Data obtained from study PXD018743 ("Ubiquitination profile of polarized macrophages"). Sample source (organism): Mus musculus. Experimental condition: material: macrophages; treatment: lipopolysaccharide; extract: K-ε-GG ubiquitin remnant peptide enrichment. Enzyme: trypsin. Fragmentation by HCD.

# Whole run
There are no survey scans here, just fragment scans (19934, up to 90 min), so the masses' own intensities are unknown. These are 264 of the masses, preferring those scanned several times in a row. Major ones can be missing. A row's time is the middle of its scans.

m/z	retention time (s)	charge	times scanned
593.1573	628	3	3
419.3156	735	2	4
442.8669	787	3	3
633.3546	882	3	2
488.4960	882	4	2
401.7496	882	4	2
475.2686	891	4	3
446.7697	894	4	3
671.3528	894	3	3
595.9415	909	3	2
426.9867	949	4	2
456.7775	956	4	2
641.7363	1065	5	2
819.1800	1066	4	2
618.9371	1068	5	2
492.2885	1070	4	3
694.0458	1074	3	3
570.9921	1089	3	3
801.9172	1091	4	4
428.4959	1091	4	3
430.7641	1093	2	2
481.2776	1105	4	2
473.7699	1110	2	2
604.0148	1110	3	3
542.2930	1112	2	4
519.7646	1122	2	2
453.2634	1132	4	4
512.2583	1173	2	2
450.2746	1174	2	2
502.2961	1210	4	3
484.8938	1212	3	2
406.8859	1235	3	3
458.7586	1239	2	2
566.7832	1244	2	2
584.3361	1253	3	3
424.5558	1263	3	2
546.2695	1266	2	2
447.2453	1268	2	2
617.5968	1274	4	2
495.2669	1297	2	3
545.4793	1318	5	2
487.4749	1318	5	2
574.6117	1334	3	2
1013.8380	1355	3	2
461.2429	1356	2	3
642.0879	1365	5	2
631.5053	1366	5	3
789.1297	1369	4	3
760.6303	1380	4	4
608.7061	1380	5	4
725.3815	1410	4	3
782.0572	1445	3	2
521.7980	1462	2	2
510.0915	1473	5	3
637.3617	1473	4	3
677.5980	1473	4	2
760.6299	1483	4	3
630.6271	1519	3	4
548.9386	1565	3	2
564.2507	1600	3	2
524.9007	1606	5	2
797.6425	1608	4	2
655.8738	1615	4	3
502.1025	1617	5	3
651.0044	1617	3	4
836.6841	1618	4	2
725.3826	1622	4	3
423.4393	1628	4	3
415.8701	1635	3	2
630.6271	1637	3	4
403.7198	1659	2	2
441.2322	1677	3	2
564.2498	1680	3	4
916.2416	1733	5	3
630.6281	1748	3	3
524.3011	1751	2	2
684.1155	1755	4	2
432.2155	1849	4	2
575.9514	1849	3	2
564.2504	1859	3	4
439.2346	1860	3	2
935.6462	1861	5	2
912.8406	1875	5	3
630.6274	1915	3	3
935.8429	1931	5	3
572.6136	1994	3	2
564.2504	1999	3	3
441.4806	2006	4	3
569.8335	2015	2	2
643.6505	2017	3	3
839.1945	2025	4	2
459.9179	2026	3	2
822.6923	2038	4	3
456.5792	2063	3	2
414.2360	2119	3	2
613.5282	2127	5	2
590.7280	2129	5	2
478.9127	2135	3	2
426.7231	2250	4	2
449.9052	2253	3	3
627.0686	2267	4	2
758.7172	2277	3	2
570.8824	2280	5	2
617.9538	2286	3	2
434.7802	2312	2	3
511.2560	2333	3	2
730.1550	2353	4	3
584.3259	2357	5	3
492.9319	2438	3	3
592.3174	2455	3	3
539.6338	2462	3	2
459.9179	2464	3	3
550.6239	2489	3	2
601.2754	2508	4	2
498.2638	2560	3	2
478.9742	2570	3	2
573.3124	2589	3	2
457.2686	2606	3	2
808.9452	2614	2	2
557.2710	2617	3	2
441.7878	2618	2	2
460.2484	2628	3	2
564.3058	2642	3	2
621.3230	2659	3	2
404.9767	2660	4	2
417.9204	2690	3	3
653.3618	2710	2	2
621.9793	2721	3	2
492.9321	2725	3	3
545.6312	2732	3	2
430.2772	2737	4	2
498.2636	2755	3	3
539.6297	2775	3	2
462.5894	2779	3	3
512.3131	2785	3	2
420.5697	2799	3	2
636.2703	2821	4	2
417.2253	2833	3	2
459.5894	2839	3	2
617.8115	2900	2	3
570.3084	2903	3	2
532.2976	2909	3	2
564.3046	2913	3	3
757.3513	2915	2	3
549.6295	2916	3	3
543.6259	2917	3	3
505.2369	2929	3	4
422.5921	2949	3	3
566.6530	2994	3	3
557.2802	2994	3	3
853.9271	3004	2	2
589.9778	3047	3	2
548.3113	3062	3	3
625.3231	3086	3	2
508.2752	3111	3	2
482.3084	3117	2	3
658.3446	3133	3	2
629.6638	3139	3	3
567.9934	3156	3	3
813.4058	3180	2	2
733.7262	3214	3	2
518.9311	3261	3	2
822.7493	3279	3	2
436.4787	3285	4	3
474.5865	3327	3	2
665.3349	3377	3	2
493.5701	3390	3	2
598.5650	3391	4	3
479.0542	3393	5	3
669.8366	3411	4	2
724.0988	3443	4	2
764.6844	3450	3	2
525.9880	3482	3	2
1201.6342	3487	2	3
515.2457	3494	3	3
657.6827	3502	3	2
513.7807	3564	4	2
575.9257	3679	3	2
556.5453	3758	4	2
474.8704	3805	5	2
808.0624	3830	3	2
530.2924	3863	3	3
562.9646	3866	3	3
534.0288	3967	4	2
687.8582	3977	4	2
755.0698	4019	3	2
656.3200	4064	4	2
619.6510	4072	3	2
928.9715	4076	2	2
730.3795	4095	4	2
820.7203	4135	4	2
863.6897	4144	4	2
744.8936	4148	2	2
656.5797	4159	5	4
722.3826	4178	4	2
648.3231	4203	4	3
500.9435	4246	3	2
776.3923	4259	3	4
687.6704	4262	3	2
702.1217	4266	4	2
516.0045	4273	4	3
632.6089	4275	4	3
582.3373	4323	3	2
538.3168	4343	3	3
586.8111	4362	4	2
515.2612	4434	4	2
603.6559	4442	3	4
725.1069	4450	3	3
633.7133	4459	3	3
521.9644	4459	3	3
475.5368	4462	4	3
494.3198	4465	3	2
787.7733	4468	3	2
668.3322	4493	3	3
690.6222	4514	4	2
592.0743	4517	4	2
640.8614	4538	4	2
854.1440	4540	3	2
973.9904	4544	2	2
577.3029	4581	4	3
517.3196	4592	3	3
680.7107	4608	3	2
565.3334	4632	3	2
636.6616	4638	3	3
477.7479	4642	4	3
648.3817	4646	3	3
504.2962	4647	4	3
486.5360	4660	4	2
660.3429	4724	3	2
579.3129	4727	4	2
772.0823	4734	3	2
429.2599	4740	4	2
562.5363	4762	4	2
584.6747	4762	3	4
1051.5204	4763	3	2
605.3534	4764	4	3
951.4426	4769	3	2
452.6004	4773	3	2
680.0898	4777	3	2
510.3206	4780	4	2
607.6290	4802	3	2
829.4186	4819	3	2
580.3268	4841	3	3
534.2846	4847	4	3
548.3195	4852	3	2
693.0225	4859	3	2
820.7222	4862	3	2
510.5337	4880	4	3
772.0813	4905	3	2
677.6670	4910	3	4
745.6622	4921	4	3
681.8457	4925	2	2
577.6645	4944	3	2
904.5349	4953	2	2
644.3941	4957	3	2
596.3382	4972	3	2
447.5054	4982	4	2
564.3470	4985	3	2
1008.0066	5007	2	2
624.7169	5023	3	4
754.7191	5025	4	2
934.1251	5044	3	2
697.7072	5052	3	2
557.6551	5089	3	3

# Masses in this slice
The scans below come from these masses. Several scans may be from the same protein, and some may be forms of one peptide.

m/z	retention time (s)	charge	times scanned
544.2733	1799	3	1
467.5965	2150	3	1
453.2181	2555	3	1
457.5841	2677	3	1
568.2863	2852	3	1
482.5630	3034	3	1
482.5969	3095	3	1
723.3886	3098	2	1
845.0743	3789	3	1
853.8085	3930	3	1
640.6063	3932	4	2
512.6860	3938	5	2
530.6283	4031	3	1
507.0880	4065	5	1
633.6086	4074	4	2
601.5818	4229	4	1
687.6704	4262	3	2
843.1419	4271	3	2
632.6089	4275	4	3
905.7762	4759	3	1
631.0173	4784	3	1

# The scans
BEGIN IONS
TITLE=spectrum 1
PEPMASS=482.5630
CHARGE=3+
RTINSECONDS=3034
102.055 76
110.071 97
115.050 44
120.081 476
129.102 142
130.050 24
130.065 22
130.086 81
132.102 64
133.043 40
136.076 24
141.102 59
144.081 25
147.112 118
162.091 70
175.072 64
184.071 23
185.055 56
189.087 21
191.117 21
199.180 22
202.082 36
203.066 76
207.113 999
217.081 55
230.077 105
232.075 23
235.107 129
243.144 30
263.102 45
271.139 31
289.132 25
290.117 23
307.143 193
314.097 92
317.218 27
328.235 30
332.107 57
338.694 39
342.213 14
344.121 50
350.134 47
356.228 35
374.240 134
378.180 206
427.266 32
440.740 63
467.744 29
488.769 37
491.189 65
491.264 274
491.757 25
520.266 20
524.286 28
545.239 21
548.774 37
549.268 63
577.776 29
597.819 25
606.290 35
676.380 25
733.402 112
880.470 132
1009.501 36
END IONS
ID: SFDSEFK(gg)LAC(cam)K
Match confidence: 0.99
Lower-ranked matches: none
Source protein: Cytoplasmic dynein 1 heavy chain 1 (Dync1h1, Q9JHU4)
Fragment annotation: 102.055: immonium E | 120.081: immonium F | 129.102: y1-H2O | 130.086: y1-NH3 | 133.043: immonium C(cam) | 147.112: y1 | 175.072: int(DS-CO) | 185.055: int(DS-H2O) | 189.087: int(SE-CO) | 203.066: int(DS) | 207.113: a2 | 217.081: int(SE) | 232.075: int(AC(cam)) | 235.107: b2 | 263.102: int(FD) | 289.132: y2-H2O | 290.117: y2-NH3 | 307.143: y2 | 314.097: int(DSE-H2O) | 328.235: int(K(gg)L-CO) | 332.107: int(DSE) | 350.134: b3 | 356.228: int(K(gg)L) | 378.180: y3 | 427.266: int(K(gg)LA) | 440.740: y6^2 | 491.264: y4 | 548.774: y8^2 | 606.290: y9^2 | 733.402: y5 | 880.470: y6

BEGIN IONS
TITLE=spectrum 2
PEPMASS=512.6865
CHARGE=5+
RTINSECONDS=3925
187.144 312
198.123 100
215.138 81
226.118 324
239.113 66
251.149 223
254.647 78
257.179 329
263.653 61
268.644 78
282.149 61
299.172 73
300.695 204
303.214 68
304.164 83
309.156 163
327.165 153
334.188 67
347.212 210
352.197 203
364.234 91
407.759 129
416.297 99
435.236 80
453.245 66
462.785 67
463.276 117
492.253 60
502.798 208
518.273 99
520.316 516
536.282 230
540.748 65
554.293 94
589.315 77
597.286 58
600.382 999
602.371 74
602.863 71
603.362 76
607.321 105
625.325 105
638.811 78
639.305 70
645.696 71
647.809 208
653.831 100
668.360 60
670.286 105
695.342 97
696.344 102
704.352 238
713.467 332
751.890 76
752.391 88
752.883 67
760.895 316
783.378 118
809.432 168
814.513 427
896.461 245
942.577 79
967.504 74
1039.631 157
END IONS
ID: TLHTTASNW(diox)LHLIPQTLSPLKR
Match confidence: 0.85
Lower-ranked matches: none
Source protein: Cytoplasmic dynein 1 heavy chain 1 (Dync1h1, Q9JHU4)
Fragment annotation: 187.144: a2 | 198.123: int(PQ-CO) | 215.138: b2 | 226.118: int(PQ) | 239.113: int(HT) | 251.149: int(LH) | 257.179: y4^2 | 268.644: b5-H2O^2 | 300.695: y5^2 | 303.214: y2 | 304.164: b6-H2O^2 | 309.156: int(PQT-H2O) | 327.165: int(PQT) | 334.188: b3-H2O | 347.212: y9^3 | 352.197: b3 | 364.234: int(LHL) | 407.759: y7^2 | 416.297: y3 | 435.236: b4-H2O | 453.245: b4 | 462.785: y8-H2O^2 | 463.276: y8-NH3^2 | 520.316: y9^2 | 536.282: b5-H2O | 554.293: b5 | 600.382: y5 | 607.321: b6-H2O | 625.325: b6 | 638.811: b11-H2O^2 | 639.305: b11-NH3^2 | 645.696: y16^3 | 647.809: b11^2 | 695.342: b12-H2O^2 | 704.352: b12^2 | 713.467: y6 | 751.890: b13-H2O^2 | 752.391: b13-H2O^2 isotope | 760.895: b13^2 | 814.513: y7 | 942.577: y8 | 1039.631: y9

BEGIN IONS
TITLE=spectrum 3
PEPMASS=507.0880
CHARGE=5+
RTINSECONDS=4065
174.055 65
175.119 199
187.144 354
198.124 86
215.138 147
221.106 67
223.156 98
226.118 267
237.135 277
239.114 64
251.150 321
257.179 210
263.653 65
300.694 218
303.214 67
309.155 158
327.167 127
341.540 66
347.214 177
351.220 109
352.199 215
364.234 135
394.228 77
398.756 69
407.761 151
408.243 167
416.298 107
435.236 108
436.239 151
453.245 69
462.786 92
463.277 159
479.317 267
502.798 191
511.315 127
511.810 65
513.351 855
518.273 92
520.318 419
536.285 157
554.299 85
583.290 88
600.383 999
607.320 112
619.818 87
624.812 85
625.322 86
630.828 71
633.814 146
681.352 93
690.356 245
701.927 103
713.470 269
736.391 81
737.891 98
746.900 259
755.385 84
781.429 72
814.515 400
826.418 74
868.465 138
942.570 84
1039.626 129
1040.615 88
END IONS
Relative to scan 2, the neutral mass is about 27.99 Da lighter. Recurring here: scan 2's y5^2, y6, y7, y7^2, y8, y9, y9^2 and y9^3. Shifted by that mass, divided by the ion's charge: scan 2's b11^2 to 633.814, b12^2 to 690.356, b13^2 to 746.900.
ID: TLHTTASNW(kyn)LHLIPQTLSPLKR
Match confidence: 0.85
Lower-ranked matches: none
Source protein: Cytoplasmic dynein 1 heavy chain 1 (Dync1h1, Q9JHU4)
Fragment annotation: 175.119: y1 | 187.144: a2 | 198.124: int(PQ-CO) | 215.138: b2 | 223.156: int(LH-CO) | 226.118: int(PQ) | 239.114: int(HT) | 251.150: int(LH) | 257.179: y4^2 | 300.694: y5^2 | 303.214: y2 | 309.155: int(PQT-H2O) | 327.167: int(PQT) | 347.214: y9^3 | 352.199: b3 | 364.234: int(LHL) | 398.756: y7-H2O^2 | 407.761: y7^2 | 416.298: y3 | 435.236: b4-H2O | 453.245: b4 | 462.786: y8-H2O^2 | 463.277: y8-NH3^2 | 511.315: y9-H2O^2 | 513.351: y4 | 520.318: y9^2 | 536.285: b5-H2O | 554.299: b5 | 600.383: y5 | 607.320: b6-H2O | 624.812: b11-H2O^2 | 633.814: b11^2 | 681.352: b12-H2O^2 | 690.356: b12^2 | 701.927: y12^2 | 713.470: y6 | 737.891: b13-H2O^2 | 746.900: b13^2 | 814.515: y7 | 942.570: y8 | 1039.626: y9

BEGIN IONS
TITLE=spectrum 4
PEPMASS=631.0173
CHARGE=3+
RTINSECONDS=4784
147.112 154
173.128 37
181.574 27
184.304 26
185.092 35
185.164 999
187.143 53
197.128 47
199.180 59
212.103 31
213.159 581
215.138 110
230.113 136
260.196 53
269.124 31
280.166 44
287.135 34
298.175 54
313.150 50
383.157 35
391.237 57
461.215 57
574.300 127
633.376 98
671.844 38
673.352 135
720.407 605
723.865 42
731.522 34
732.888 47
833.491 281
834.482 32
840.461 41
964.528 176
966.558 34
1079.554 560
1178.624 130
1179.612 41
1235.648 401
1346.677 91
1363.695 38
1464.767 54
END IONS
ID: VLLTTQGVDMISK(gg)MLK
Match confidence: 0.99
Lower-ranked matches: none
Source protein: Cytoplasmic dynein 1 heavy chain 1 (Dync1h1, Q9JHU4)
Fragment annotation: 147.112: y1 | 185.164: a2 | 187.143: int(LT-CO) | 197.128: int(LT-H2O) | 212.103: int(TQ-H2O) | 213.159: b2 | 215.138: int(LT) | 230.113: int(TQ) | 260.196: y2 | 269.124: int(TQG-H2O) | 287.135: int(TQG) | 391.237: y3 | 461.215: int(SK(gg)M) | 574.300: int(MISK(gg)) | 633.376: y4 | 673.352: y11-H2O^2 | 720.407: y5 | 723.865: y12-H2O^2 | 732.888: y12^2 | 833.491: y6 | 964.528: y7 | 1079.554: y8 | 1178.624: y9 | 1235.648: y10 | 1346.677: y11-NH3 | 1363.695: y11 | 1464.767: y12

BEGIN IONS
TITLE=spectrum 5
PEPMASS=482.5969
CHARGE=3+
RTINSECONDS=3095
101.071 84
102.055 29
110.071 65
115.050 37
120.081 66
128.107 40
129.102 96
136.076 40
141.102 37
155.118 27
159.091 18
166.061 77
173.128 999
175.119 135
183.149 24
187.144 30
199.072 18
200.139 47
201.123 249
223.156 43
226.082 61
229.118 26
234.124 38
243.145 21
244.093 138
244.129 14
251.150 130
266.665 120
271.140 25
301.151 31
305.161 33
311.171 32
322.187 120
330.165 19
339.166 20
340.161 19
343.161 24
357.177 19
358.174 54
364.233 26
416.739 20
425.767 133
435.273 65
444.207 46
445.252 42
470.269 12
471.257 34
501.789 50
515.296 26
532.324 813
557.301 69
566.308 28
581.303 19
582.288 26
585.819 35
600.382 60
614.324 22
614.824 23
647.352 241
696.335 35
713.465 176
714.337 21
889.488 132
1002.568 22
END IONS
ID: TVENIK(gg)DPLFR
Match confidence: 0.99
Lower-ranked matches: none
Source protein: Cytoplasmic dynein 1 heavy chain 1 (Dync1h1, Q9JHU4)
Fragment annotation: 102.055: immonium E | 120.081: immonium F | 173.128: a2 | 175.119: y1 | 201.123: b2 | 226.082: int(EN-H2O) | 229.118: int(VE) | 244.093: int(EN) | 266.665: y4^2 | 305.161: y2-NH3 | 322.187: y2 | 330.165: b3 | 339.166: int(ENI-H2O) | 343.161: int(VEN) | 357.177: int(ENI) | 358.174: int(K(gg)D) | 435.273: y3 | 444.207: b4 | 445.252: y6^2 | 470.269: int(NIK(gg)) | 471.257: int(IK(gg)D) | 501.789: y7^2 | 515.296: y4-NH3 | 532.324: y4 | 614.324: y9-H2O^2 | 614.824: y9-NH3^2 | 647.352: y5 | 889.488: y6 | 1002.568: y7

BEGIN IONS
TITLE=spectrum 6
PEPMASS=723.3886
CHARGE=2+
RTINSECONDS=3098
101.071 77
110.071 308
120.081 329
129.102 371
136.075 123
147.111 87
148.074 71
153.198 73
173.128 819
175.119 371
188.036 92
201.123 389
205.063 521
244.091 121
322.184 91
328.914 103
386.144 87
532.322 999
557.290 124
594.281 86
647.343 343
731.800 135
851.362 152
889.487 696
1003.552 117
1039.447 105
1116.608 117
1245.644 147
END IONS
Same neutral mass as scan 5, in a different charge state and at about the same time. Shared peaks include scan 5's b2, y1, y2, y4, y5 and y6.
ID: TVENIK(gg)DPLFR
Match confidence: 0.99
Lower-ranked matches: none
Source protein: Cytoplasmic dynein 1 heavy chain 1 (Dync1h1, Q9JHU4)
Fragment annotation: 120.081: immonium F | 173.128: a2 | 175.119: y1 | 201.123: b2 | 244.091: int(EN) | 322.184: y2 | 532.322: y4 | 557.290: b5 | 647.343: y5 | 889.487: y6 | 1116.608: y8 | 1245.644: y9

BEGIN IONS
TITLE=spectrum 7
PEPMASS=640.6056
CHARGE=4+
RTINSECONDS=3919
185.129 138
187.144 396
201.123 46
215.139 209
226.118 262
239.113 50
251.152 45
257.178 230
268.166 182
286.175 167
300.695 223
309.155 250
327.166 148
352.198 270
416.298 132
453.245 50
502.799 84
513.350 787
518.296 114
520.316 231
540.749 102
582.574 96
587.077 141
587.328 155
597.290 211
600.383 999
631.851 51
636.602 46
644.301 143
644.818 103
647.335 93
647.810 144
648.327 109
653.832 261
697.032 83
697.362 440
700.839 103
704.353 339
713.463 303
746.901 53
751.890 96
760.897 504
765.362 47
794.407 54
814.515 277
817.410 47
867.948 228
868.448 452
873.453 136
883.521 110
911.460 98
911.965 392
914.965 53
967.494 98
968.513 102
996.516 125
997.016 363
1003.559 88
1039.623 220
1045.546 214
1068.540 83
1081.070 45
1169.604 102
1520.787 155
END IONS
Same neutral mass as scan 2, at another charge and at about the same time. The peaks in common include scan 2's y3, y4^2, y5, y5^2, y6, y7, y9 and y9^2.
ID: TLHTTASNW(diox)LHLIPQTLSPLKR
Match confidence: 0.80
Lower-ranked matches: none
Source protein: Cytoplasmic dynein 1 heavy chain 1 (Dync1h1, Q9JHU4), if the peptide is right
Fragment annotation: 187.144: a2 | 201.123: int(LS) | 215.139: b2 | 226.118: int(PQ) | 239.113: int(HT) | 251.152: int(LH) | 257.178: y4^2 | 300.695: y5^2 | 309.155: int(PQT-H2O) | 327.166: int(PQT) | 352.198: b3 | 416.298: y3 | 453.245: b4 | 513.350: y4 | 520.316: y9^2 | 587.077: y20^4 | 587.328: y20^4 isotope | 600.383: y5 | 647.810: b11^2 | 704.353: b12^2 | 713.463: y6 | 751.890: b13-H2O^2 | 760.897: b13^2 | 814.515: y7 | 873.453: b15^2 | 914.965: b16-H2O^2 | 1003.559: y17^2 | 1039.623: y9 | 1520.787: b13

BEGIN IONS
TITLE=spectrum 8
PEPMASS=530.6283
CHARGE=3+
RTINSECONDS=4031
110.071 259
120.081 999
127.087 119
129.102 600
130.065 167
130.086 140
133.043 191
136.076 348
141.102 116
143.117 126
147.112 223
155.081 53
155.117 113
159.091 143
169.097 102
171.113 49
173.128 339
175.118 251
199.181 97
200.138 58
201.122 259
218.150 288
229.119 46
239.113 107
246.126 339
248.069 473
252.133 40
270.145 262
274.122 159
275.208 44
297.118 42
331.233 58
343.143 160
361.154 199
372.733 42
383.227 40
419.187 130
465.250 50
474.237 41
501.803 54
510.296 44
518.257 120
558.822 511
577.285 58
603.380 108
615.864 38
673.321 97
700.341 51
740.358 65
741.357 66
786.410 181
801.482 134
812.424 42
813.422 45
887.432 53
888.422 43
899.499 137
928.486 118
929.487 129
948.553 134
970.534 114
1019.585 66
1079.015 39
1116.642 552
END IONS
ID: LSC(cam)LPAFK(gg)DLIAK
Match confidence: 0.99
Lower-ranked matches: none
Source protein: Cytoplasmic dynein 1 heavy chain 1 (Dync1h1, Q9JHU4)
Fragment annotation: 120.081: immonium F | 129.102: y1-H2O | 130.086: y1-NH3 | 133.043: immonium C(cam) | 141.102: int(PA-CO) | 147.112: y1 | 169.097: int(PA) | 173.128: a2 | 200.138: y2-H2O | 201.122: b2 | 218.150: y2 | 229.119: int(DL) | 246.126: int(C(cam)L-CO) | 248.069: int(SC(cam)) | 274.122: int(C(cam)L) | 331.233: y3 | 343.143: b3-H2O | 361.154: b3 | 474.237: b4 | 510.296: y8^2 | 558.822: y9^2 | 786.410: int(PAFK(gg)DL) | 801.482: y6 | 948.553: y7 | 1019.585: y8 | 1116.642: y9

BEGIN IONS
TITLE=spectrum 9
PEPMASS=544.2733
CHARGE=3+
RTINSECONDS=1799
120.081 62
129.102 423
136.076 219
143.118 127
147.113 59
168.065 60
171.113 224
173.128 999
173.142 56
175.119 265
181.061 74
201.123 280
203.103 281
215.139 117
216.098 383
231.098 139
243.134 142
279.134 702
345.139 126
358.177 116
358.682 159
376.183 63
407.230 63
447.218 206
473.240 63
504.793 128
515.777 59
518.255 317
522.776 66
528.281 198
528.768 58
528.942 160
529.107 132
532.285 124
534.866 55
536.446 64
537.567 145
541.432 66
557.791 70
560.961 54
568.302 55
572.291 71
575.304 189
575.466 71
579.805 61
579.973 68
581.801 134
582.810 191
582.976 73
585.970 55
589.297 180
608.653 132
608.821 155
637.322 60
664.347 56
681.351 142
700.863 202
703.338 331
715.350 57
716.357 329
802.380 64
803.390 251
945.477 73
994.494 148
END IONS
ID: SQELEVK(gg)NAAANDK
Match confidence: 0.99
Lower-ranked matches: none
Source protein: Cytoplasmic dynein 1 heavy chain 1 (Dync1h1, Q9JHU4)
Fragment annotation: 129.102: y1-H2O | 147.113: y1 | 216.098: b2 | 345.139: b3 | 376.183: y3 | 447.218: y4 | 473.240: y8^2 | 518.255: y5 | 522.776: y9^2 | 589.297: y6 | 703.338: y7 | 945.477: y8

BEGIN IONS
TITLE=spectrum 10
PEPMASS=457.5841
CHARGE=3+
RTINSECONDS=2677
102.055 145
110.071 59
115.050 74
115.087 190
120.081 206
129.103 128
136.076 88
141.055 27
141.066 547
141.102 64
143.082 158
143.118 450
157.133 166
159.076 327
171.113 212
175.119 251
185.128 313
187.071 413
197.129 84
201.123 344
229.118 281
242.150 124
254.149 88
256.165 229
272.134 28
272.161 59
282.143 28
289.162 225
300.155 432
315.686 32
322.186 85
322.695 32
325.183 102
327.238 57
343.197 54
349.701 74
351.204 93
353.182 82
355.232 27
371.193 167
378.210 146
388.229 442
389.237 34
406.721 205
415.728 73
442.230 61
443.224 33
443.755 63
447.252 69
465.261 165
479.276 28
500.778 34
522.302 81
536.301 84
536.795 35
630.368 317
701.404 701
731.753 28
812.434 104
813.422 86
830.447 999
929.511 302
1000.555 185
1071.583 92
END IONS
ID: ADLAAVEAK(gg)VNR
Match confidence: 0.99
Lower-ranked matches: none
Source protein: Cytoplasmic dynein 1 heavy chain 1 (Dync1h1, Q9JHU4)
Fragment annotation: 102.055: immonium E | 115.087: int(AA-CO) | 143.082: int(AA) | 143.118: int(AV-CO) | 157.133: int(LA-CO) | 159.076: a2 | 171.113: int(AV) | 175.119: y1 | 185.128: int(LA) | 187.071: b2 | 201.123: int(DL-CO) | 229.118: int(DL) | 242.150: int(AAV) | 256.165: int(LAA) | 272.134: y2-NH3 | 272.161: a3 | 282.143: b3-H2O | 289.162: y2 | 300.155: b3 | 315.686: y4^2 | 343.197: a4 | 351.204: y5^2 | 353.182: b4-H2O | 355.232: int(LAAV) | 371.193: b4 | 388.229: y3 | 406.721: y6-H2O^2 | 415.728: y6^2 | 442.230: b5 | 443.224: int(EAK(gg)) | 465.261: y7^2 | 500.778: y8^2 | 536.301: y9^2 | 630.368: y4 | 701.404: y5 | 812.434: y6-H2O | 813.422: y6-NH3 | 830.447: y6 | 929.511: y7 | 1000.555: y8 | 1071.583: y9

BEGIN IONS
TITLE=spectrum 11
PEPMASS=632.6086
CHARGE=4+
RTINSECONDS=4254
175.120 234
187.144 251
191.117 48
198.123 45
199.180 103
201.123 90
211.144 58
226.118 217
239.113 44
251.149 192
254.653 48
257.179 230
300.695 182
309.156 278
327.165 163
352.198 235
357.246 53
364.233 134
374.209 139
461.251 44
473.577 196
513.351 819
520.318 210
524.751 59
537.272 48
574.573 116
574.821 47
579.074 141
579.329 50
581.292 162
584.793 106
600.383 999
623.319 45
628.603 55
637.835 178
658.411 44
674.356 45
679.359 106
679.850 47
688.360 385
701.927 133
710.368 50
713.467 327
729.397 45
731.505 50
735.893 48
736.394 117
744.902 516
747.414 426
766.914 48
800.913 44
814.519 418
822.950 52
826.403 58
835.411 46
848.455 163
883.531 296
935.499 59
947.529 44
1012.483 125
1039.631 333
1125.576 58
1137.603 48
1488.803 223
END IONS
Compared with scan 3, the neutral mass is about 4.00 Da lighter. Recurring here: that scan's y4^2, y5, y5^2, y6, y7, y9, y9^2 and y12^2. Moved by the same mass, divided by the ion's charge: scan 3's b12^2 to 688.360, b13^2 to 744.902.
ID: TLHTTASNWLHLIPQTLSPLKR
Match confidence: 0.99
Lower-ranked matches: none
Source protein: Cytoplasmic dynein 1 heavy chain 1 (Dync1h1, Q9JHU4)
Fragment annotation: 175.120: y1 | 187.144: a2 | 198.123: int(PQ-CO) | 201.123: int(LS) | 211.144: int(IP) | 226.118: int(PQ) | 239.113: int(HT) | 251.149: int(LH) | 257.179: y4^2 | 300.695: y5^2 | 309.156: int(PQT-H2O) | 327.165: int(PQT) | 352.198: b3 | 364.233: int(LHL) | 513.351: y4 | 520.318: y9^2 | 579.074: y20^4 | 579.329: y20^4 isotope | 600.383: y5 | 679.359: b12-H2O^2 | 679.850: b12-NH3^2 | 688.360: b12^2 | 701.927: y12^2 | 713.467: y6 | 735.893: b13-H2O^2 | 736.394: b13-NH3^2 | 744.902: b13^2 | 814.519: y7 | 826.403: b8 | 848.455: b15-H2O^2 | 1012.483: b9 | 1039.631: y9 | 1125.576: b10 | 1488.803: b13

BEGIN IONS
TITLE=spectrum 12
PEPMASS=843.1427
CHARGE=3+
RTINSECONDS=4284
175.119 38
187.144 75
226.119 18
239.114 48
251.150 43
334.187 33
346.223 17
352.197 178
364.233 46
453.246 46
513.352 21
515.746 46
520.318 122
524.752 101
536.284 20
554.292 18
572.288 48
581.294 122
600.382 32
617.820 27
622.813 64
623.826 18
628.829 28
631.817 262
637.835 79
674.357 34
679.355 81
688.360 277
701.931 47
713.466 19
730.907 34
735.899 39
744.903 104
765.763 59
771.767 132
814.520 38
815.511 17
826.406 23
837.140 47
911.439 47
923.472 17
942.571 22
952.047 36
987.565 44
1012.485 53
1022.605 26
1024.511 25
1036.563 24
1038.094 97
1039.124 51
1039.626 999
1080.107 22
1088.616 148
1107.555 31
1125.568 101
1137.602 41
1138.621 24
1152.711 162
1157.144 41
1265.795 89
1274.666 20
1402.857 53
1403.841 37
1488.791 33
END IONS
Same neutral mass as scan 11, at another charge and at about the same time. Shared peaks include scan 11's y1, y4, y5, y6, y7, y9, y9^2 and y12^2.
ID: TLHTTASNWLHLIPQTLSPLKR
Match confidence: 0.99
Lower-ranked matches: none
Source protein: Cytoplasmic dynein 1 heavy chain 1 (Dync1h1, Q9JHU4)
Fragment annotation: 175.119: y1 | 187.144: a2 | 226.119: int(PQ) | 239.114: int(HT) | 251.150: int(LH) | 334.187: b3-H2O | 352.197: b3 | 364.233: int(LHL) | 453.246: b4 | 513.352: y4 | 520.318: y9^2 | 536.284: b5-H2O | 554.292: b5 | 600.382: y5 | 622.813: b11-H2O^2 | 631.817: b11^2 | 679.355: b12-H2O^2 | 688.360: b12^2 | 701.931: y12^2 | 713.466: y6 | 735.899: b13-H2O^2 | 744.903: b13^2 | 771.767: y20^3 | 814.520: y7 | 826.406: b8 | 837.140: precursor-H2O^3 | 942.571: y8 | 952.047: y16^2 | 987.565: y17^2 | 1012.485: b9 | 1022.605: y9-NH3 | 1038.094: y18^2 | 1039.626: y9 | 1080.107: y19-NH3^2 | 1088.616: y19^2 | 1107.555: b10-H2O | 1125.568: b10 | 1152.711: y10 | 1157.144: y20^2 | 1265.795: y11 | 1402.857: y12 | 1488.791: b13

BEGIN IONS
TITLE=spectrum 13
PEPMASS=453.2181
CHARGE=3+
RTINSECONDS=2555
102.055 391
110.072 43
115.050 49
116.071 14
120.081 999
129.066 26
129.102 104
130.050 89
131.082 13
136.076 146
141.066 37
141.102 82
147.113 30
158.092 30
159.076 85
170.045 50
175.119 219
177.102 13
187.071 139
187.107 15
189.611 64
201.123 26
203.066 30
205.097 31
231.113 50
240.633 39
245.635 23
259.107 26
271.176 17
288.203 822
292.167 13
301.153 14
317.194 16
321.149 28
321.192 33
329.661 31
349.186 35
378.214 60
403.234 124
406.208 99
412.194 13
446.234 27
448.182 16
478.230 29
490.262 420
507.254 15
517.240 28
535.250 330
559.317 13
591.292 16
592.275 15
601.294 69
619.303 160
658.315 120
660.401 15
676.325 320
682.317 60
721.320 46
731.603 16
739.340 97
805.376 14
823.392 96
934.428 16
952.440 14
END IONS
ID: K(gg)YEFGESDLR
Match confidence: 0.99
Lower-ranked matches: none
Source protein: Cytoplasmic dynein 1 heavy chain 1 (Dync1h1, Q9JHU4)
Fragment annotation: 102.055: immonium E | 120.081: immonium F | 136.076: immonium Y | 158.092: y1-NH3 | 159.076: int(GE-CO) | 175.119: y1 | 177.102: int(FG-CO) | 187.071: int(GE) | 203.066: int(SD) | 205.097: int(FG) | 245.635: y4^2 | 271.176: y2-NH3 | 288.203: y2 | 301.153: y5-H2O^2 | 329.661: y6-H2O^2 | 378.214: a2 | 403.234: y3 | 406.208: b2 | 412.194: y7^2 | 490.262: y4 | 507.254: a3 | 517.240: b3-H2O | 535.250: b3 | 601.294: y5-H2O | 619.303: y5 | 658.315: y6-H2O | 676.325: y6 | 682.317: b4 | 739.340: b5 | 805.376: y7-H2O | 823.392: y7 | 934.428: y8-H2O | 952.440: y8

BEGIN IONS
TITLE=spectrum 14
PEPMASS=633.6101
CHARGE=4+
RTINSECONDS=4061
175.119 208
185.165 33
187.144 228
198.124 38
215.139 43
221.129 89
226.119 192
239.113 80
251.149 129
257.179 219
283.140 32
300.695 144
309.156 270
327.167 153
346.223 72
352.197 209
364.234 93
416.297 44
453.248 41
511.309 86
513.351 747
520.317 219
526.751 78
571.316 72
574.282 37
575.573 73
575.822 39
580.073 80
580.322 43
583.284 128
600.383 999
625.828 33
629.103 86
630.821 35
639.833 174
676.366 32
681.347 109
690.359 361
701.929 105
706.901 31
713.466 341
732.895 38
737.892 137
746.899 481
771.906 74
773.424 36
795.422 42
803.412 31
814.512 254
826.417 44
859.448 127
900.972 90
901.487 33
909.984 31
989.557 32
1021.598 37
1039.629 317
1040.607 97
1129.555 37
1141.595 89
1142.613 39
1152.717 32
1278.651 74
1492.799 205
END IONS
Same neutral mass as scan 3, in a different charge state and at about the same time. The peaks in common include scan 3's y4^2, y5, y5^2, y6, y7, y9, y9^2 and y12^2.
ID: TLHTTASNW(kyn)LHLIPQTLSPLKR
Match confidence: 0.85
Lower-ranked matches: none
Source protein: Cytoplasmic dynein 1 heavy chain 1 (Dync1h1, Q9JHU4)
Fragment annotation: 175.119: y1 | 187.144: a2 | 198.124: int(PQ-CO) | 215.139: b2 | 226.119: int(PQ) | 239.113: int(HT) | 251.149: int(LH) | 257.179: y4^2 | 300.695: y5^2 | 309.156: int(PQT-H2O) | 327.167: int(PQT) | 352.197: b3 | 364.234: int(LHL) | 416.297: y3 | 453.248: b4 | 511.309: y9-H2O^2 | 513.351: y4 | 520.317: y9^2 | 580.073: y20^4 | 580.322: y20^4 isotope | 600.383: y5 | 629.103: precursor-H2O^4 | 681.347: b12-H2O^2 | 690.359: b12^2 | 701.929: y12^2 | 713.466: y6 | 737.892: b13-H2O^2 | 746.899: b13^2 | 795.422: b14^2 | 814.512: y7 | 826.417: b8 | 859.448: b15^2 | 900.972: b16-H2O^2 | 909.984: b16^2 | 989.557: y17^2 | 1021.598: y9-H2O | 1039.629: y9 | 1129.555: b10 | 1152.717: y10 | 1492.799: b13

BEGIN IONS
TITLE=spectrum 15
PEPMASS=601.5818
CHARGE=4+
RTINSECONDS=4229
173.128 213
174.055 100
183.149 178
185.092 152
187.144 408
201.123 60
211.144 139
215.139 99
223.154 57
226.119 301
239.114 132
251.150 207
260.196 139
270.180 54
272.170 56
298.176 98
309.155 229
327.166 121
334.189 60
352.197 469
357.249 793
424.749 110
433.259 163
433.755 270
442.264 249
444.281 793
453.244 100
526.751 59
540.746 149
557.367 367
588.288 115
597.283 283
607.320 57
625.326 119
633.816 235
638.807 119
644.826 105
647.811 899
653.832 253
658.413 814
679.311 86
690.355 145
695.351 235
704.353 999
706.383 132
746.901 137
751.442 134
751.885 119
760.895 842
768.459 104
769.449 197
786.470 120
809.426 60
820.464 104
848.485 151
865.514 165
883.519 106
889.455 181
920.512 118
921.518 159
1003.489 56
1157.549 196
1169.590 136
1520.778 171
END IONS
Compared with scan 2, this peptide measures about 156.10 Da lighter. Recurring here: scan 2's b2, b3, b4, b6, b11^2, b12^2 and b13^2. Shifted by that mass: that scan's y3 to 260.196 (y2 here), y5 to 444.281 (y4 here), y6 to 557.367 (y5 here), y7 to 658.413 (y6 here), y8 to 786.470 (y7 here).
ID: TLHTTASNW(diox)LHLIPQTLSPLK
Match confidence: 0.85
Lower-ranked matches: none
Source protein: Cytoplasmic dynein 1 heavy chain 1 (Dync1h1, Q9JHU4)
Fragment annotation: 173.128: int(LS-CO) | 183.149: int(IP-CO) | 185.092: int(SP) | 187.144: a2 | 201.123: int(LS) | 211.144: int(IP) | 215.139: b2 | 223.154: int(LH-CO) | 226.119: int(PQ) | 239.114: int(HT) | 251.150: int(LH) | 260.196: y2 | 270.180: y5-H2O^2 | 298.176: int(LSP) | 309.155: int(PQT-H2O) | 327.166: int(PQT) | 334.189: b3-H2O | 352.197: b3 | 357.249: y3 | 433.259: y8-H2O^2 | 433.755: y8-NH3^2 | 442.264: y8^2 | 444.281: y4 | 453.244: b4 | 557.367: y5 | 607.320: b6-H2O | 625.326: b6 | 638.807: b11-H2O^2 | 647.811: b11^2 | 658.413: y6 | 695.351: b12-H2O^2 | 704.353: b12^2 | 751.885: b13-H2O^2 | 760.895: b13^2 | 768.459: y7-H2O | 769.449: y7-NH3 | 786.470: y7 | 809.426: b14^2 | 865.514: y8-H2O | 883.519: y8 | 1157.549: b10 | 1520.778: b13

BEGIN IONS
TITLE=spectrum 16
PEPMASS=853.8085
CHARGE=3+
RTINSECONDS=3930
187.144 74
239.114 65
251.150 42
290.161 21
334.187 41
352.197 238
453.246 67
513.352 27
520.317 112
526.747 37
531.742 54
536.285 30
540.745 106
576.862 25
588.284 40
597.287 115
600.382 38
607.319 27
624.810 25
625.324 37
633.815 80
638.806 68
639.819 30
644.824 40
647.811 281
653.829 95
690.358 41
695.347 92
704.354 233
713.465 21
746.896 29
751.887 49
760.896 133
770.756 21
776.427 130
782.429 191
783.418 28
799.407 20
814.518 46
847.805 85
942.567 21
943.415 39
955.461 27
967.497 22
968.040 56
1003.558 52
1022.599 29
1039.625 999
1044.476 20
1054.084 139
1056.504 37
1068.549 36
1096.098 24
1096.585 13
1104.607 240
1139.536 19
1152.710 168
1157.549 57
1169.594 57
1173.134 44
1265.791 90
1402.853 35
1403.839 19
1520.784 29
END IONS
The same neutral mass as scan 2, in a different charge state and at about the same time. The peaks in common include that scan's b12^2, b13^2, y5, y6, y7, y8, y9 and y9^2.
ID: TLHTTASNW(diox)LHLIPQTLSPLKR
Match confidence: 0.85
Lower-ranked matches: none
Source protein: Cytoplasmic dynein 1 heavy chain 1 (Dync1h1, Q9JHU4)
Fragment annotation: 187.144: a2 | 239.114: int(HT) | 251.150: int(LH) | 334.187: b3-H2O | 352.197: b3 | 453.246: b4 | 513.352: y4 | 520.317: y9^2 | 536.285: b5-H2O | 576.862: y10^2 | 600.382: y5 | 607.319: b6-H2O | 625.324: b6 | 638.806: b11-H2O^2 | 647.811: b11^2 | 695.347: b12-H2O^2 | 704.354: b12^2 | 713.465: y6 | 751.887: b13-H2O^2 | 760.896: b13^2 | 782.429: y20^3 | 814.518: y7 | 847.805: precursor-H2O^3 | 942.567: y8 | 968.040: y16^2 | 1003.558: y17^2 | 1022.599: y9-NH3 | 1039.625: y9 | 1044.476: b9 | 1054.084: y18^2 | 1096.098: y19-NH3^2 | 1104.607: y19^2 | 1139.536: b10-H2O | 1152.710: y10 | 1157.549: b10 | 1173.134: y20^2 | 1265.791: y11 | 1402.853: y12 | 1520.784: b13

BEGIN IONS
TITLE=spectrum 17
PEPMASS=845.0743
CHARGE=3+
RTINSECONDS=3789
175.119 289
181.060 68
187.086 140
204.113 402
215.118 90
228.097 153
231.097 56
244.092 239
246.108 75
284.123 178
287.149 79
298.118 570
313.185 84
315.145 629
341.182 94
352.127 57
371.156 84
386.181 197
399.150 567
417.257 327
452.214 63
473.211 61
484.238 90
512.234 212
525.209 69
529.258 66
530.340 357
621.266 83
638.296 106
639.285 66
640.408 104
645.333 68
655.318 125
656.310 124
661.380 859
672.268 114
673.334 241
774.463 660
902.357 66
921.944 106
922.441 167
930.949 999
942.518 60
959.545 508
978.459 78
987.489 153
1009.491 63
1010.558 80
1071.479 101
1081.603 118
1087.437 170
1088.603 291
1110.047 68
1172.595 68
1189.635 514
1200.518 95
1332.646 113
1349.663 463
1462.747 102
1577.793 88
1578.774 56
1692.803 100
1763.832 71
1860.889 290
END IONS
ID: WQASSLPADDLC(cam)TENAIMLK(gg)R
Match confidence: 0.99
Lower-ranked matches: none
Source protein: Cytoplasmic dynein 1 heavy chain 1 (Dync1h1, Q9JHU4)
Fragment annotation: 175.119: y1 | 228.097: int(ASS-H2O) | 231.097: int(TE) | 244.092: int(EN) | 246.108: int(ASS) | 284.123: int(PAD) | 287.149: a2 | 298.118: b2-NH3 | 315.145: b2 | 386.181: b3 | 399.150: int(PADD) | 417.257: y2 | 473.211: b4 | 512.234: int(PADDL) | 530.340: y3 | 645.333: a6 | 655.318: b6-H2O | 661.380: y4 | 672.268: int(PADDLC(cam)) | 673.334: b6 | 774.463: y5 | 921.944: y15-H2O^2 | 922.441: y15-NH3^2 | 930.949: y15^2 | 942.518: y7-NH3 | 959.545: y7 | 987.489: y16^2 | 1071.479: b10 | 1110.047: y19^2 | 1189.635: y9 | 1332.646: y10-NH3 | 1349.663: y10 | 1462.747: y11 | 1692.803: y13 | 1763.832: y14 | 1860.889: y15

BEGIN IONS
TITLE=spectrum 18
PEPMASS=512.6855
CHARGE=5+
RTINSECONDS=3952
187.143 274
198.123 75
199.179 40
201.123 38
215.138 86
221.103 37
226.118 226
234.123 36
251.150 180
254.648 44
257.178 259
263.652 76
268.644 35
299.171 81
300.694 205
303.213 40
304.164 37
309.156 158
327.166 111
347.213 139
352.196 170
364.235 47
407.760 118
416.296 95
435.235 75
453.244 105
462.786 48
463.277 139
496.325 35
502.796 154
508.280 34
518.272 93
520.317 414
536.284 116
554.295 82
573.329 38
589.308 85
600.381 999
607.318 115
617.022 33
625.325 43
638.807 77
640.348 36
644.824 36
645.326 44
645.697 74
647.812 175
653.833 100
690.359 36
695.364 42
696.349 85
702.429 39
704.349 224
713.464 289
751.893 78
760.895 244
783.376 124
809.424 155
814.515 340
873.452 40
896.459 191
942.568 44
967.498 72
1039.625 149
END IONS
The same precursor as scan 2 and at about the same time. Recurring here: that scan's y6, y7, y7^2, y8, y9, y9^2, y9^3 and y16^3.
ID: TLHTTASNW(diox)LHLIPQTLSPLKR
Match confidence: 0.80
Lower-ranked matches: none
Source protein: Cytoplasmic dynein 1 heavy chain 1 (Dync1h1, Q9JHU4), if the peptide is right
Fragment annotation: 187.143: a2 | 198.123: int(PQ-CO) | 201.123: int(LS) | 215.138: b2 | 226.118: int(PQ) | 251.150: int(LH) | 257.178: y4^2 | 268.644: b5-H2O^2 | 300.694: y5^2 | 303.213: y2 | 304.164: b6-H2O^2 | 309.156: int(PQT-H2O) | 327.166: int(PQT) | 347.213: y9^3 | 352.196: b3 | 364.235: int(LHL) | 407.760: y7^2 | 416.296: y3 | 435.235: b4-H2O | 453.244: b4 | 462.786: y8-H2O^2 | 463.277: y8-NH3^2 | 496.325: y4-NH3 | 520.317: y9^2 | 536.284: b5-H2O | 554.295: b5 | 600.381: y5 | 607.318: b6-H2O | 625.325: b6 | 638.807: b11-H2O^2 | 645.697: y16^3 | 647.812: b11^2 | 704.349: b12^2 | 713.464: y6 | 751.893: b13-H2O^2 | 760.895: b13^2 | 809.424: b14^2 | 814.515: y7 | 873.452: b15^2 | 942.568: y8 | 1039.625: y9

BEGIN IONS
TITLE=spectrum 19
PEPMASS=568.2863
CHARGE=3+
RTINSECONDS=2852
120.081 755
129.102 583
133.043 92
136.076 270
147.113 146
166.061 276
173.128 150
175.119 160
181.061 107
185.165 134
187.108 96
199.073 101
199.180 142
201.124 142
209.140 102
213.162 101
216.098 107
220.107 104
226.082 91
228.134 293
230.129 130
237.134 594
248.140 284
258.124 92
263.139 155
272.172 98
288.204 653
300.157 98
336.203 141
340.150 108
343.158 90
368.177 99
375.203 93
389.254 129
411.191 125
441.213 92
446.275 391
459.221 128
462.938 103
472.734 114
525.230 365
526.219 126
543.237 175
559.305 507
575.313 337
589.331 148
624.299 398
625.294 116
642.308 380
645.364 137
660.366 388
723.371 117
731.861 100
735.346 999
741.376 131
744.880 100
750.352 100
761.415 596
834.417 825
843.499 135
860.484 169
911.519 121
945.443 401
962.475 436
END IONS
ID: QDLADVVQVC(cam)EGK(gg)K
Match confidence: 0.99
Lower-ranked matches: none
Source protein: Cytoplasmic dynein 1 heavy chain 1 (Dync1h1, Q9JHU4)
Fragment annotation: 129.102: y1-H2O | 133.043: immonium C(cam) | 147.113: y1 | 216.098: a2 | 226.082: b2-H2O | 228.134: int(VQ) | 300.157: int(DLA) | 340.150: b3-NH3 | 368.177: y5^2 | 389.254: y2 | 411.191: b4-NH3 | 446.275: y3 | 472.734: y7-H2O^2 | 525.230: b5-H2O | 526.219: b5-NH3 | 543.237: b5 | 575.313: y4 | 624.299: b6-H2O | 625.294: b6-NH3 | 642.308: b6 | 723.371: b7-H2O | 735.346: y5 | 741.376: b7 | 834.417: y6 | 945.443: y7-NH3 | 962.475: y7

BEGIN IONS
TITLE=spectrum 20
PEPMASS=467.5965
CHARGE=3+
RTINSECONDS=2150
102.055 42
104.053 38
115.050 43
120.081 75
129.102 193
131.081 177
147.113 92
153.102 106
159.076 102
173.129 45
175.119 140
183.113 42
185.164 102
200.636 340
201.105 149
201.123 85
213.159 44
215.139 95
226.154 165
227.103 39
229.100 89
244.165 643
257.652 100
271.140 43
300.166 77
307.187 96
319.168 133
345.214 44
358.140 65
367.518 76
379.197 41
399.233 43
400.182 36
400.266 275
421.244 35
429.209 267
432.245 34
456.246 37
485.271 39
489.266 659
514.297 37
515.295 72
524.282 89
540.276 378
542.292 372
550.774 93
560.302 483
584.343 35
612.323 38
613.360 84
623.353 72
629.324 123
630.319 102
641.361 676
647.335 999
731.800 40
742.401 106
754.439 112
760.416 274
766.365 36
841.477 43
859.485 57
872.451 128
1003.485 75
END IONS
ID: GK(gg)EIVLSAGSTPK
Match confidence: 0.99
Lower-ranked matches: none
Source protein: Cytoplasmic dynein 1 heavy chain 1 (Dync1h1, Q9JHU4)
Fragment annotation: 102.055: immonium E | 129.102: y1-H2O | 131.081: int(SA-CO) | 147.113: y1 | 159.076: int(SA) | 173.129: int(LS-CO) | 183.113: int(LS-H2O) | 185.164: int(IV-CO) | 201.123: int(LS) | 213.159: int(IV) | 226.154: y2-H2O | 244.165: y2 | 300.166: b2 | 345.214: y3 | 421.244: b7^2 | 429.209: b3 | 432.245: y4 | 485.271: b9^2 | 489.266: y5 | 514.297: a4 | 524.282: b4-H2O | 542.292: b4 | 560.302: y6 | 584.343: int(K(gg)EIV) | 623.353: b5-H2O | 629.324: y7-H2O | 641.361: b5 | 647.335: y7 | 754.439: b6 | 760.416: y8 | 841.477: b7 | 859.485: y9

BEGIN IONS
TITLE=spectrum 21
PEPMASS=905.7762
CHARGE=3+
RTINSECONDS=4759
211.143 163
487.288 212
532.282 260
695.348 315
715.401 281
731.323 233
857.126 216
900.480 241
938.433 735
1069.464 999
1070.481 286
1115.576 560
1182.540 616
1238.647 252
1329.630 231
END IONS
ID: YPLIIDPSGQATEFIMNEYK(gg)DR via the M+1 peak
Match confidence: 0.90
Lower-ranked matches: none
Source protein: Cytoplasmic dynein 1 heavy chain 1 (Dync1h1, Q9JHU4)
Fragment annotation: 211.143: int(PL) | 487.288: b4 | 532.282: y3 | 695.348: y4 | 715.401: b6 | 938.433: y6 | 1069.464: y7 | 1182.540: y8 | 1238.647: b12-H2O | 1329.630: y9

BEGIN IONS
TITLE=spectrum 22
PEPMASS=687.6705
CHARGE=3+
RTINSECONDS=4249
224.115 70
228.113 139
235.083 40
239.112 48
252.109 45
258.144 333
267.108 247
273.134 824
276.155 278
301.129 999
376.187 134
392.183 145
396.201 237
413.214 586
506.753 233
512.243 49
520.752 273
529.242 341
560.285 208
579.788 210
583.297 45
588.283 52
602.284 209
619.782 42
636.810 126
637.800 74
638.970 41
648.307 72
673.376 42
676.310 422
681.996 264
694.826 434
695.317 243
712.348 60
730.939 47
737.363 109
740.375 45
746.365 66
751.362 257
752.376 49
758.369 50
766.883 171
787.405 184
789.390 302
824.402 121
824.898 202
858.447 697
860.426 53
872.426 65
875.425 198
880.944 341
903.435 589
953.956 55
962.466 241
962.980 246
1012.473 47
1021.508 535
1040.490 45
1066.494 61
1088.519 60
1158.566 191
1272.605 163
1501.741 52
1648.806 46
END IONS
ID: HYLDFINHYANLFHEK
Match confidence: 0.99
Lower-ranked matches: none
Source protein: Cytoplasmic dynein 1 heavy chain 1 (Dync1h1, Q9JHU4)
Fragment annotation: 224.115: int(NH-CO) | 239.112: int(HE-CO) | 252.109: int(NH) | 258.144: y2-H2O | 267.108: int(HE) | 273.134: a2 | 276.155: y2 | 301.129: b2 | 376.187: int(LDF) | 392.183: int(YLD) | 396.201: b3-H2O | 413.214: y3 | 512.243: b8-NH3^2 | 520.752: b8^2 | 529.242: b4 | 560.285: y4 | 579.788: y9^2 | 602.284: b9^2 | 636.810: y10^2 | 637.800: b10^2 | 673.376: y5 | 676.310: b5 | 681.996: precursor-NH3^3 | 694.826: b11^2 | 751.362: b12^2 | 758.369: y12-NH3^2 | 766.883: y12^2 | 787.405: y6 | 789.390: b6 | 824.402: y13^2 | 824.898: b13^2 | 858.447: y7 | 872.426: y14-NH3^2 | 880.944: y14^2 | 903.435: b7 | 953.956: y15-NH3^2 | 962.466: y15^2 | 1021.508: y8 | 1040.490: b8 | 1158.566: y9 | 1272.605: y10 | 1501.741: b12 | 1648.806: b13

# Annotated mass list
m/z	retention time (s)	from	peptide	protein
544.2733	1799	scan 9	SQELEVK(gg)NAAANDK	Dync1h1
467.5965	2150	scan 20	GK(gg)EIVLSAGSTPK	Dync1h1
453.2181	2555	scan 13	K(gg)YEFGESDLR	Dync1h1
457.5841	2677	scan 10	ADLAAVEAK(gg)VNR	Dync1h1
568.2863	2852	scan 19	QDLADVVQVC(cam)EGK(gg)K	Dync1h1
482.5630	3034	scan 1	SFDSEFK(gg)LAC(cam)K	Dync1h1
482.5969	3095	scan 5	TVENIK(gg)DPLFR	Dync1h1
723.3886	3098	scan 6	TVENIK(gg)DPLFR	Dync1h1
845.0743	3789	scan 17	WQASSLPADDLC(cam)TENAIMLK(gg)R	Dync1h1
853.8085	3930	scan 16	TLHTTASNW(diox)LHLIPQTLSPLKR	Dync1h1
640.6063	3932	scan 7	TLHTTASNW(diox)LHLIPQTLSPLKR (uncertain)	Dync1h1, if the peptide is right
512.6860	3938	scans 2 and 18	TLHTTASNW(diox)LHLIPQTLSPLKR	Dync1h1
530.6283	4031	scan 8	LSC(cam)LPAFK(gg)DLIAK	Dync1h1
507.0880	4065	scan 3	TLHTTASNW(kyn)LHLIPQTLSPLKR	Dync1h1
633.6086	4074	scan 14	TLHTTASNW(kyn)LHLIPQTLSPLKR	Dync1h1
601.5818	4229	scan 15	TLHTTASNW(diox)LHLIPQTLSPLK	Dync1h1
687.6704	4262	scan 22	HYLDFINHYANLFHEK	Dync1h1
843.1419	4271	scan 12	TLHTTASNWLHLIPQTLSPLKR	Dync1h1
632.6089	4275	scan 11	TLHTTASNWLHLIPQTLSPLKR	Dync1h1
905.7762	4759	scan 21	YPLIIDPSGQATEFIMNEYK(gg)DR via the M+1 peak	Dync1h1
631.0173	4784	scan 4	VLLTTQGVDMISK(gg)MLK	Dync1h1

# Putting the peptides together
- Scans 1, 2, 3, 4, 5, 6, 8, 9, 10, 11, 12, 13, 14, 15, 16, 17, 19, 20, 21 and 22: 14 peptides of Cytoplasmic dynein 1 heavy chain 1 (Dync1h1, Q9JHU4). These scans cover residues 3173-3188, 3224-3237, 3461-3472, 3560-3580, 3584-3605, 3909-3921, 3936-3948, 4202-4211, 4275-4285, 4328-4343, 4377-4409 and 4427-4440 of its 4644 residues. Scans 7 and 18 may belong here too.